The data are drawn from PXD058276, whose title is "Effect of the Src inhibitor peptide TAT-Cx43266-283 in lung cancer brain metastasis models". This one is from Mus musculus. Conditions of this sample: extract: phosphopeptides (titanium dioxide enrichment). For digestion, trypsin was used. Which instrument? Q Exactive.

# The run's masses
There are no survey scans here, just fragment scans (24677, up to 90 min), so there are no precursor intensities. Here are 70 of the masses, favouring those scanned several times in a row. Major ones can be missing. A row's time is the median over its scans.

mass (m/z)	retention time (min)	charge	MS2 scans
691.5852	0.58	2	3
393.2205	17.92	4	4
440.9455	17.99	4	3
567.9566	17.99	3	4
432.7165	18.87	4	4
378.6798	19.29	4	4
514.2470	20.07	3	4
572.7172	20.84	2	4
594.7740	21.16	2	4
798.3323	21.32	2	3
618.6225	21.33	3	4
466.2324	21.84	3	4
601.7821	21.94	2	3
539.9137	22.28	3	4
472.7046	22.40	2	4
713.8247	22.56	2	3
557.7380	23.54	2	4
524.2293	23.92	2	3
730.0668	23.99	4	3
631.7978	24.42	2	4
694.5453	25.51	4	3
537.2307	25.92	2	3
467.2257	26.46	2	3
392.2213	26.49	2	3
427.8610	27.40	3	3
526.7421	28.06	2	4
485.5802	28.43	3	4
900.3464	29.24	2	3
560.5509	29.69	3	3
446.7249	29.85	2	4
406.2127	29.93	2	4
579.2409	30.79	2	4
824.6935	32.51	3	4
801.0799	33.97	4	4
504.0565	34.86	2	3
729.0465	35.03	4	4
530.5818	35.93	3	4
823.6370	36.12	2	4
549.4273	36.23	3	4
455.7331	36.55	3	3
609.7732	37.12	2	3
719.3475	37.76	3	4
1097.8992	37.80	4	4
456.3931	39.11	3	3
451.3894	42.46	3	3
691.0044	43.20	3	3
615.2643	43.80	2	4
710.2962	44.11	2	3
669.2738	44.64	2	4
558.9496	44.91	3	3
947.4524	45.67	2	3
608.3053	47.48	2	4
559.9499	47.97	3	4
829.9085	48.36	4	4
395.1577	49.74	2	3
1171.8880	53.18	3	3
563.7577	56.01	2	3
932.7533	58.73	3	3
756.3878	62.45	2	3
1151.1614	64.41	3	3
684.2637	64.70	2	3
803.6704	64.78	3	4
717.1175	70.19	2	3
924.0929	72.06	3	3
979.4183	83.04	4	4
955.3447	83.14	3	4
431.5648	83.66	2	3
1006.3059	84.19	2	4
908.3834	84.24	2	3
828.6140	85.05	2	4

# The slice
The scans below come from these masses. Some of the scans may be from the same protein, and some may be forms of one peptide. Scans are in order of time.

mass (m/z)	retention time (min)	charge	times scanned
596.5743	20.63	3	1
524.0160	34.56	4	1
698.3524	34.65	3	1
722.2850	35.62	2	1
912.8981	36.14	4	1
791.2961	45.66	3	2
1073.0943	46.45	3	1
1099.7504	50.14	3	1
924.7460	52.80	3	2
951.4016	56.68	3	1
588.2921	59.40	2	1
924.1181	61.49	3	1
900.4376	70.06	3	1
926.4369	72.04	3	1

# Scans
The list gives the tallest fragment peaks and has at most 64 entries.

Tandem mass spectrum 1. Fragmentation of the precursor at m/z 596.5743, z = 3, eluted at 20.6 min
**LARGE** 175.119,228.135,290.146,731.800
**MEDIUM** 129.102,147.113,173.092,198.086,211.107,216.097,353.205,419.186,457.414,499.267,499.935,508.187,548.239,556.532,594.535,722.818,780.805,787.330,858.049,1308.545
Interpretation: VQSQEETRS[Phospho]DEEDR (confidence 50%); or VQS[Phospho]QEETRSDEEDR (confidence 25%); or VQSQEET[Phospho]RSDEEDR (confidence 15%)
Same sequence; the site is what is uncertain.
Protein: Zinc finger CCCH domain-containing protein 18 (Zc3h18, Q0P678)
Annotation (top candidate):
m/z 175.119: y1
m/z 198.086: internal QS-18
m/z 211.107: b2-17
m/z 216.097: internal QS
m/z 228.135: b2
m/z 290.146: y2
m/z 419.186: y3
m/z 548.239: y4
m/z 731.800: y12-98^2+
m/z 780.805: y12^2+

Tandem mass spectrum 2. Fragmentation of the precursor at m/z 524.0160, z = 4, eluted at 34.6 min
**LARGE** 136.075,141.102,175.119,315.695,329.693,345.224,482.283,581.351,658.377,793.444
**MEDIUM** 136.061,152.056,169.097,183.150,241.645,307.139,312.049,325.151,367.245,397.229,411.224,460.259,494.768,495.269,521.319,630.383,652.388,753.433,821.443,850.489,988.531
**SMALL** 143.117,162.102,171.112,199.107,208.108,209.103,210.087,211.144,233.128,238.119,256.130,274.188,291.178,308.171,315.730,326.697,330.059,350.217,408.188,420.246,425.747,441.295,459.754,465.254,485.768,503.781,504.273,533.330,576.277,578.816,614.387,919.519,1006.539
Interpretation: PIRPGHYPASS[Phospho]PTAVHAVR (confidence 95%)
Protein: Kinesin heavy chain isoform 5C (Kif5c, P28738)
Annotation:
m/z 136.075: Imm-Y
m/z 141.102: internal PA-28
m/z 143.117: internal AV-28
m/z 169.097: internal PA
m/z 171.112: internal AV
m/z 175.119: y1
m/z 183.150: a2
m/z 199.107: internal PT
m/z 209.103: internal HA
m/z 211.144: b2
m/z 238.119: internal PAS-18
m/z 241.645: y4^2+
m/z 256.130: internal PAS
m/z 274.188: y2
m/z 291.178: y5^2+
m/z 308.171: internal AVH
m/z 326.697: y6^2+
m/z 329.693: b6^2+
m/z 345.224: y3
m/z 350.217: b3-17
m/z 367.245: b3
m/z 411.224: b7^2+
m/z 425.747: y8^2+
m/z 459.754: b8^2+
m/z 460.259: y9-98^2+
m/z 465.254: y4-17
m/z 482.283: y4
m/z 495.269: b9^2+
m/z 521.319: b5
m/z 576.277: y16^3+
m/z 581.351: y5
m/z 630.383: a6
m/z 652.388: y6
m/z 658.377: b6
m/z 753.433: y7
m/z 793.444: a7
m/z 821.443: b7
m/z 850.489: y8
m/z 1006.539: y10-98

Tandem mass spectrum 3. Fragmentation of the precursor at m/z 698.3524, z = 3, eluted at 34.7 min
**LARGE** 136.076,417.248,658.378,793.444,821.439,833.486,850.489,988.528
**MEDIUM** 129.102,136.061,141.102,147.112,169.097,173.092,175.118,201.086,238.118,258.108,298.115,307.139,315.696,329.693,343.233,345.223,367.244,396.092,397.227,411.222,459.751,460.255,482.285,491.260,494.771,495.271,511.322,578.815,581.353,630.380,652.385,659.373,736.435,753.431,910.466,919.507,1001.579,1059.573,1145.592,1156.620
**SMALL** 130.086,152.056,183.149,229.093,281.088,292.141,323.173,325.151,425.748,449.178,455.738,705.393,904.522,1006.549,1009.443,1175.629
The same neutral mass as scan 2, in a different charge state and at about the same time. The peaks in common include that scan's y1, y3, y4, y5, y6, y7, y8 and y8^2+.
Interpretation: PIRPGHYPASS[Phospho]PTAVHAVR (confidence 95%)
Protein: Kinesin heavy chain isoform 5C (Kif5c, P28738)
Annotation:
m/z 136.076: Imm-Y
m/z 175.118: y1
m/z 183.149: a2
m/z 292.141: internal PGH
m/z 329.693: b6^2+
m/z 345.223: y3
m/z 367.244: b3
m/z 411.222: b7^2+
m/z 425.748: y8^2+
m/z 459.751: b8^2+
m/z 460.255: y9-98^2+
m/z 482.285: y4
m/z 495.271: b9^2+
m/z 581.353: y5
m/z 630.380: a6
m/z 652.385: y6
m/z 658.378: b6
m/z 753.431: y7
m/z 793.444: a7
m/z 821.439: b7
m/z 850.489: y8
m/z 919.507: y9-98
m/z 1006.549: y10-98
m/z 1145.592: b11-98

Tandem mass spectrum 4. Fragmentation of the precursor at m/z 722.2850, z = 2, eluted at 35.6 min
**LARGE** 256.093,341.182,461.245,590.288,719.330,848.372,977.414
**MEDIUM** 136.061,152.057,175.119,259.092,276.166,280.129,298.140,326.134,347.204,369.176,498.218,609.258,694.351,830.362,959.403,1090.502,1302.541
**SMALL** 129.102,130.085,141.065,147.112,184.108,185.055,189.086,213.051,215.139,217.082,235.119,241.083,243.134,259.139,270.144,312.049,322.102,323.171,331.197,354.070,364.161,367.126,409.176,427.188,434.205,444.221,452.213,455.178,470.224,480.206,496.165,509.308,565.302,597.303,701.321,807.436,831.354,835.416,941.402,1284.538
Interpretation: AS[Phospho]DLEEEENATR (confidence 99%)
Protein: Zinc finger CCCH domain-containing protein 18 (Zc3h18, Q0P678)
Annotation:
m/z 141.065: b2-98
m/z 175.119: y1
m/z 215.139: internal LE-28
m/z 241.083: internal EE-18
m/z 243.134: internal LE
m/z 256.093: b3-98
m/z 259.092: internal EE
m/z 259.139: y2-17
m/z 276.166: y2
m/z 347.204: y3
m/z 354.070: b3
m/z 369.176: b4-98
m/z 444.221: y4-17
m/z 461.245: y4
m/z 480.206: y8-18^2+
m/z 498.218: b5-98
m/z 590.288: y5
m/z 701.321: y6-18
m/z 719.330: y6
m/z 830.362: y7-18
m/z 831.354: y7-17
m/z 848.372: y7
m/z 959.403: y8-18
m/z 977.414: y8
m/z 1090.502: y9

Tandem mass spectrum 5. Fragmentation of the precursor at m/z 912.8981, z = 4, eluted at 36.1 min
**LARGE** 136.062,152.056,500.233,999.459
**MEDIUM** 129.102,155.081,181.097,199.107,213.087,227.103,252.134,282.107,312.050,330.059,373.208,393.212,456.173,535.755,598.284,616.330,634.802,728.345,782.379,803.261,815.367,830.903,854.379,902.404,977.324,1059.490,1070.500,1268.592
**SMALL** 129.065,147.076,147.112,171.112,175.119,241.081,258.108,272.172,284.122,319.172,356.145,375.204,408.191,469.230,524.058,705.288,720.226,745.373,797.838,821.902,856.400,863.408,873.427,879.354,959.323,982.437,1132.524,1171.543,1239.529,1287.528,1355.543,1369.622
Interpretation: AGAEEEEEKGEGAPGEEGKPDVQS[Phospho]VGEQEPTEAAK (confidence 60%)
Protein: Zinc finger CCCH domain-containing protein 18 (Zc3h18, Q0P678), if the peptide is right
Annotation:
m/z 129.065: b2
m/z 129.102: y1-18
m/z 147.112: y1
m/z 616.330: y6
m/z 728.345: y7-17
m/z 745.373: y7
m/z 856.400: y8-17
m/z 873.427: y8
m/z 1059.490: y10
m/z 1132.524: y22-98^2+
m/z 1287.528: b13

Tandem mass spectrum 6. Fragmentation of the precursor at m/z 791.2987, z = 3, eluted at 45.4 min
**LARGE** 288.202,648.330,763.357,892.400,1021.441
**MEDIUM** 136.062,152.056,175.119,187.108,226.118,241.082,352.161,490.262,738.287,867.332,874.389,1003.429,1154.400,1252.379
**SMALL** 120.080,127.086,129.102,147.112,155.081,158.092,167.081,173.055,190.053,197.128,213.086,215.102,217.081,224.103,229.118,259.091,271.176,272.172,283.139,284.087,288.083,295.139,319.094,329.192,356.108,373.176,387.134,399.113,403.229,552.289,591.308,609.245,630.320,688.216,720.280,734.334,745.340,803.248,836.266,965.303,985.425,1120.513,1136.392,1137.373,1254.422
Interpretation: GPAGS[Phospho]PC[Carbamidomethyl]EEGDDVEEDGTSDLR (confidence 99%)
Protein: Zinc finger CCCH domain-containing protein 18 (Zc3h18, Q0P678)
Annotation:
m/z 127.086: a2
m/z 155.081: b2
m/z 158.092: y1-17
m/z 173.055: internal GD
m/z 175.119: y1
m/z 187.108: internal DV-28
m/z 215.102: internal DV
m/z 226.118: b3
m/z 229.118: internal VE
m/z 241.082: internal EE-18
m/z 259.091: internal EE
m/z 271.176: y2-17
m/z 283.139: b4
m/z 288.083: internal GDD
m/z 288.202: y2
m/z 352.161: b5-98
m/z 373.176: y7-18^2+
m/z 387.134: internal PC[Carbamidomethyl]E
m/z 403.229: y3
m/z 490.262: y4
m/z 591.308: y5
m/z 609.245: b7-98
m/z 630.320: y6-18
m/z 648.330: y6
m/z 738.287: b8-98
m/z 745.340: y7-18
m/z 763.357: y7
m/z 836.266: b8
m/z 867.332: b9-98
m/z 874.389: y8-18
m/z 892.400: y8
m/z 965.303: b9
m/z 1003.429: y9-18
m/z 1021.441: y9
m/z 1120.513: y10
m/z 1154.400: b12-98
m/z 1252.379: b12

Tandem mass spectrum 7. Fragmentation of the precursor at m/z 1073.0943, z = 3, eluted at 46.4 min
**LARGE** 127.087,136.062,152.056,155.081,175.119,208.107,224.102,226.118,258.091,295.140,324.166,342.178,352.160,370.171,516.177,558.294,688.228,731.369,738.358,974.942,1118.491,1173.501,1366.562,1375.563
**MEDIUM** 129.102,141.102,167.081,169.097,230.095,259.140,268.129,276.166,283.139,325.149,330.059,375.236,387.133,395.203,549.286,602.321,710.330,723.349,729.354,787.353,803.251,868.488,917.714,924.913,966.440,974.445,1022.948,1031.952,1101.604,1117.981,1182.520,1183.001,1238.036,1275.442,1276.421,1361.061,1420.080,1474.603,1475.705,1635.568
Relative to scan 6, this peptide measures about 845.39 Da heavier. The peaks in common include scan 6's b2, b3, b4 and y1.
Interpretation: GPAGSPC[Carbamidomethyl]EEGDDVEEDGTSDLRDEAS[Phospho]SVTR (confidence 65%); or GPAGSPC[Carbamidomethyl]EEGDDVEEDGTSDLRDEASS[Phospho]VTR (confidence 35%)
Same sequence; the site is what is uncertain.
Protein: Zinc finger CCCH domain-containing protein 18 (Zc3h18, Q0P678)
Annotation (top candidate):
m/z 127.087: a2
m/z 141.102: internal PA-28
m/z 155.081: b2
m/z 169.097: internal PA
m/z 175.119: y1
m/z 208.107: b3-18
m/z 226.118: b3
m/z 230.095: internal PC[Carbamidomethyl]-28
m/z 258.091: internal PC[Carbamidomethyl]
m/z 259.140: y2-17
m/z 276.166: y2
m/z 283.139: b4
m/z 342.178: a5
m/z 352.160: b5-18
m/z 370.171: b5
m/z 375.236: y3
m/z 387.133: internal PC[Carbamidomethyl]E
m/z 516.177: internal PC[Carbamidomethyl]EE
m/z 558.294: y10-98^2+
m/z 602.321: y6-98
m/z 688.228: internal PC[Carbamidomethyl]EEGD
m/z 731.369: y7-98
m/z 738.358: y14-98^2+
m/z 787.353: y14^2+
m/z 924.913: y17-98^2+
m/z 974.445: y18-98^2+
m/z 974.942: y18-98^2+ isotope
m/z 1031.952: y19-98^2+
m/z 1117.981: y21-98^2+
m/z 1118.491: y21-98^2+ isotope
m/z 1182.520: y22-98^2+
m/z 1375.563: y25-98^2+
m/z 1475.705: y14-98

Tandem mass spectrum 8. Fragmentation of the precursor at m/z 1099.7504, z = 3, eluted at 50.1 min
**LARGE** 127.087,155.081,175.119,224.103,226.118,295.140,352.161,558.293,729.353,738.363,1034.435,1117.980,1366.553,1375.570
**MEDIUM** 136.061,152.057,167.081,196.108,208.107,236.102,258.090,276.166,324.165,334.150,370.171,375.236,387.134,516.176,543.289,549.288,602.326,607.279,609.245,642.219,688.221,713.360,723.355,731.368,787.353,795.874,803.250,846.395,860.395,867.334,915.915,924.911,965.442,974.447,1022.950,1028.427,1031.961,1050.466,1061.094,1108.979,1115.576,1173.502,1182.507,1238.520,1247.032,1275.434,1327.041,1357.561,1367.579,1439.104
Relative to scan 6, the neutral mass is about 925.36 Da heavier. Recurring here: scan 6's b2, b3 and y1.
Interpretation: GPAGS[Phospho]PC[Carbamidomethyl]EEGDDVEEDGTSDLRDEAS[Phospho]SVTR (confidence 55%); or GPAGS[Phospho]PC[Carbamidomethyl]EEGDDVEEDGTSDLRDEASS[Phospho]VTR (confidence 45%)
Same sequence; the site is what is uncertain.
Protein: Zinc finger CCCH domain-containing protein 18 (Zc3h18, Q0P678)
Annotation (top candidate):
m/z 127.087: a2
m/z 155.081: b2
m/z 175.119: y1
m/z 208.107: b3-18
m/z 226.118: b3
m/z 258.090: internal PC[Carbamidomethyl]
m/z 276.166: y2
m/z 352.161: b5-98
m/z 375.236: y3
m/z 387.134: internal PC[Carbamidomethyl]E
m/z 516.176: internal PC[Carbamidomethyl]EE
m/z 558.293: y10-98^2+
m/z 602.326: y6-98
m/z 607.279: y10^2+
m/z 609.245: b7-98
m/z 688.221: internal PC[Carbamidomethyl]EEGD
m/z 731.368: y7-98
m/z 738.363: y14-98^2+
m/z 787.353: y14^2+
m/z 795.874: y15-98^2+
m/z 846.395: y8-98
m/z 860.395: y16-98^2+
m/z 867.334: b9-98
m/z 924.911: y17-98^2+
m/z 974.447: y18-98^2+
m/z 1031.961: y19-98^2+
m/z 1115.576: y10-98
m/z 1117.980: y21-98^2+
m/z 1182.507: y22-98^2+
m/z 1247.032: y23-98^2+
m/z 1327.041: y24-98^2+
m/z 1375.570: y25-98^2+

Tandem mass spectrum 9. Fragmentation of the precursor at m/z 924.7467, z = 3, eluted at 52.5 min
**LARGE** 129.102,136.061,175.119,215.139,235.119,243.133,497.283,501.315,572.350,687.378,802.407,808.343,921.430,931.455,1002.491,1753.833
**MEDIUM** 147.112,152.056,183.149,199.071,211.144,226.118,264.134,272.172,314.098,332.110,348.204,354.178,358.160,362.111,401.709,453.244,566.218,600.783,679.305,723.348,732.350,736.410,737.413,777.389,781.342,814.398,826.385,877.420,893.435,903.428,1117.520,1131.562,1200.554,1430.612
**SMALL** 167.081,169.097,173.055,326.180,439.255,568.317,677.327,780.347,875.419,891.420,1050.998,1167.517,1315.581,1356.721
Interpretation: IEDSEPHIPLIDDT[Phospho]DAEDDAPTKR (confidence 99%)
Protein: Plasma membrane calcium-transporting ATPase 1 (Atp2b1, G5E829)
Annotation:
m/z 169.097: internal AP
m/z 175.119: y1
m/z 183.149: internal IP-28
m/z 211.144: internal IP
m/z 215.139: a2
m/z 235.119: internal PH
m/z 243.133: b2
m/z 314.098: internal EDS-18
m/z 332.110: internal EDS
m/z 348.204: internal PHI
m/z 358.160: b3
m/z 401.709: y7^2+
m/z 439.255: internal PLID
m/z 501.315: y4
m/z 572.350: y5
m/z 600.783: y11-98^2+
m/z 687.378: y6
m/z 780.347: a7
m/z 802.407: y7
m/z 808.343: b7
m/z 877.420: y16-98^2+
m/z 893.435: a8
m/z 903.428: b8-18
m/z 921.430: b8
m/z 931.455: y8
m/z 1002.491: y9
m/z 1050.998: y19-98^2+
m/z 1117.520: y10
m/z 1131.562: b10
m/z 1200.554: y11-98
m/z 1315.581: y12-98
m/z 1430.612: y13-98
m/z 1753.833: y16-98

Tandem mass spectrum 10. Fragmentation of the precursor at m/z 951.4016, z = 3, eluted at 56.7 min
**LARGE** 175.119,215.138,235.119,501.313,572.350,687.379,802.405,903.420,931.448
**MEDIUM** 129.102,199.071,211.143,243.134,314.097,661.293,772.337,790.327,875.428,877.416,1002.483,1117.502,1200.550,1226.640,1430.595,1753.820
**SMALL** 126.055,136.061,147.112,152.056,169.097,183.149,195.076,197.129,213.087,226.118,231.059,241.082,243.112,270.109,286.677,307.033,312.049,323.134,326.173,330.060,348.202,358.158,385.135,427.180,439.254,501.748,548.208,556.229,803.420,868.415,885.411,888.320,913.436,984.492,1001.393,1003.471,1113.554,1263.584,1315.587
Relative to scan 9, the neutral mass is about 79.96 Da heavier. Recurring here: that scan's y1, y4, y5, y6, y7, y8, y9 and y10. Shifted by that mass: scan 9's b7 to 888.320, b8 to 1001.393.
Interpretation: IEDS[Phospho]EPHIPLIDDT[Phospho]DAEDDAPTKR (confidence 99%)
Protein: Plasma membrane calcium-transporting ATPase 1 (Atp2b1, G5E829)
Annotation:
m/z 169.097: internal AP
m/z 175.119: y1
m/z 183.149: internal IP-28
m/z 211.143: internal IP
m/z 215.138: a2
m/z 231.059: internal DD
m/z 235.119: internal PH
m/z 243.134: b2
m/z 286.677: y5^2+
m/z 348.202: internal PHI
m/z 358.158: b3
m/z 427.180: b4-98
m/z 439.254: internal PLID
m/z 501.313: y4
m/z 501.748: y9^2+
m/z 556.229: b5-98
m/z 572.350: y5
m/z 687.379: y6
m/z 772.337: y14-98^2+
m/z 790.327: b7-98
m/z 802.405: y7
m/z 877.416: y16-98^2+
m/z 888.320: b7
m/z 903.420: b8-98
m/z 913.436: y8-18
m/z 931.448: y8
m/z 1001.393: b8
m/z 1002.483: y9
m/z 1113.554: b10-98
m/z 1117.502: y10
m/z 1200.550: y11-98
m/z 1226.640: b11-98
m/z 1315.587: y12-98
m/z 1430.595: y13-98
m/z 1753.820: y16-98

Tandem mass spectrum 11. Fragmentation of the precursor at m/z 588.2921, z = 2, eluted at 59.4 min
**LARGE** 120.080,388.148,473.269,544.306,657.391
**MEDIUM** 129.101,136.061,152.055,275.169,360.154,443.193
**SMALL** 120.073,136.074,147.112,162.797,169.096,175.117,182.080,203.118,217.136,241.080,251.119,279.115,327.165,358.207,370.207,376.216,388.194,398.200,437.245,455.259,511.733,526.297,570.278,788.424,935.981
Interpretation: no confident match

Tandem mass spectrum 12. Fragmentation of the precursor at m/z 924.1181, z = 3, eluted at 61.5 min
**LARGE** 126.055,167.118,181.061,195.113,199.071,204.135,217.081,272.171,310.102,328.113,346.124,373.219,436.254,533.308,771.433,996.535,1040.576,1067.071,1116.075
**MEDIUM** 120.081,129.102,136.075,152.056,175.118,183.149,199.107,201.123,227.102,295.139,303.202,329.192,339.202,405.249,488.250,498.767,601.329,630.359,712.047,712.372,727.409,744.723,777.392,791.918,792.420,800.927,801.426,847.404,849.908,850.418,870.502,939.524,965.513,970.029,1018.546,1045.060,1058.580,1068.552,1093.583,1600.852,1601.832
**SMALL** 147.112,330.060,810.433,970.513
Interpretation: [Acetyl]-SSEPPPPPLQPPTHQTS[Phospho]VGLLDTPR (confidence 85%); or [Acetyl]-SSEPPPPPLQPPT[Phospho]HQTSVGLLDTPR (confidence 10%)
Same sequence; the site is what is uncertain.
Protein: Calcium-regulated heat stable protein 1 (Carhsp1, Q9CR86)
Annotation (top candidate):
m/z 167.118: internal PP-28
m/z 175.118: y1
m/z 195.113: internal PP
m/z 199.071: b2-18
m/z 199.107: internal PT
m/z 217.081: b2
m/z 227.102: internal EP
m/z 272.171: y2
m/z 328.113: b3-18
m/z 339.202: internal PLQ
m/z 346.124: b3
m/z 373.219: y3
m/z 405.249: internal PPPL
m/z 436.254: internal PPLQ
m/z 533.308: internal PPPLQ
m/z 601.329: y5
m/z 630.359: internal PPPPLQ
m/z 771.433: y7
m/z 800.927: y15-98^2+
m/z 801.426: y15-98^2+ isotope
m/z 849.908: y15^2+
m/z 870.502: y8
m/z 939.524: y9-98
m/z 970.029: y18-98^2+
m/z 1018.546: y19-98^2+
m/z 1040.576: y10-98
m/z 1067.071: y20-98^2+
m/z 1600.852: y15-98

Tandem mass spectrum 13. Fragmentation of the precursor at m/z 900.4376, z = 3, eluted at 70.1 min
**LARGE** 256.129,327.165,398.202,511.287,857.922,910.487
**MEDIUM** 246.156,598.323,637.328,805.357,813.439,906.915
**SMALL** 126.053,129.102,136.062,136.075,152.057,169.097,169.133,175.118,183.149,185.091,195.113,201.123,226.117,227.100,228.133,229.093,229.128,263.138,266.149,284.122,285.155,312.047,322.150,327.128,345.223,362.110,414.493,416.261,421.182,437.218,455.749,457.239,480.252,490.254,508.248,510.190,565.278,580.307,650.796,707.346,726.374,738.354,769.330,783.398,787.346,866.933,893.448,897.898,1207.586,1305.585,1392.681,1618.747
Interpretation: unknown

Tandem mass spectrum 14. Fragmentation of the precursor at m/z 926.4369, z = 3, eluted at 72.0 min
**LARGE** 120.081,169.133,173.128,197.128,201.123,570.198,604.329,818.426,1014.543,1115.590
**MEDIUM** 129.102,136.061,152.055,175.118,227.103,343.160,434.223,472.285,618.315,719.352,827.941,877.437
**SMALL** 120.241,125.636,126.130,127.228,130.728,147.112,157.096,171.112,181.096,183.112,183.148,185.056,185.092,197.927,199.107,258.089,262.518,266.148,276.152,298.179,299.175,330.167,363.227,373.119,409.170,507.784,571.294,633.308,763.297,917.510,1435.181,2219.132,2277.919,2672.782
Interpretation: SLEPC[Carbamidomethyl]DNT[Phospho]PIIDNITPVVDGISAEK (confidence 90%)
Protein: Kinesin heavy chain isoform 5C (Kif5c, P28738)
Annotation:
m/z 129.102: y1-18
m/z 147.112: y1
m/z 169.133: internal PV-28
m/z 171.112: internal GI
m/z 173.128: a2
m/z 181.096: internal TP-18
m/z 183.112: b2-18
m/z 197.128: internal PV
m/z 199.107: internal TP
m/z 201.123: b2
m/z 227.103: internal EP
m/z 258.089: internal PC[Carbamidomethyl]
m/z 276.152: y2
m/z 330.167: b3
m/z 343.160: internal IDN
m/z 373.119: internal PC[Carbamidomethyl]D
m/z 434.223: y4
m/z 507.784: y10^2+
m/z 604.329: y6
m/z 719.352: y7
m/z 818.426: y8
m/z 1014.543: y10
m/z 1115.590: y11

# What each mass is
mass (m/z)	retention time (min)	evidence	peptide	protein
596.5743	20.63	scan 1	VQSQEETRS[Phospho]DEEDR (site uncertain)	Zc3h18
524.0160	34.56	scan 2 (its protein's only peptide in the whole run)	PIRPGHYPASS[Phospho]PTAVHAVR	Kif5c (rests on one peptide)
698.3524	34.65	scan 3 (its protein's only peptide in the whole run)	PIRPGHYPASS[Phospho]PTAVHAVR	Kif5c (rests on one peptide)
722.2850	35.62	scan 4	AS[Phospho]DLEEEENATR	Zc3h18
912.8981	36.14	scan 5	AGAEEEEEKGEGAPGEEGKPDVQS[Phospho]VGEQEPTEAAK (uncertain)	Zc3h18, if the peptide is right
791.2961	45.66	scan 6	GPAGS[Phospho]PC[Carbamidomethyl]EEGDDVEEDGTSDLR	Zc3h18
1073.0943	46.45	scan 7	GPAGSPC[Carbamidomethyl]EEGDDVEEDGTSDLRDEAS[Phospho]SVTR (site uncertain)	Zc3h18
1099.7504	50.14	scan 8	GPAGS[Phospho]PC[Carbamidomethyl]EEGDDVEEDGTSDLRDEAS[Phospho]SVTR (site uncertain)	Zc3h18
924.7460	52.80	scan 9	IEDSEPHIPLIDDT[Phospho]DAEDDAPTKR	Atp2b1
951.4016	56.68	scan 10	IEDS[Phospho]EPHIPLIDDT[Phospho]DAEDDAPTKR	Atp2b1
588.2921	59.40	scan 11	unknown	-
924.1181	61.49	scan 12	[Acetyl]-SSEPPPPPLQPPTHQTS[Phospho]VGLLDTPR (site uncertain)	Carhsp1
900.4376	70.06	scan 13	unknown	-
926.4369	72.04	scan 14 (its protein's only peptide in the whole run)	SLEPC[Carbamidomethyl]DNT[Phospho]PIIDNITPVVDGISAEK	Kif5c (rests on one peptide)

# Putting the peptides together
- Scans 1, 4, 6, 7 and 8: 4 peptides of Zinc finger CCCH domain-containing protein 18 (Zc3h18, Q0P678). These scans cover residues 44-69 and 88-117 of its 948 residues. Scan 5 may belong here too.
- Scans 2, 3 and 14: 2 peptides of Kinesin heavy chain isoform 5C (Kif5c, P28738). These scans cover residues 389-413 and 924-942 of its 956 residues.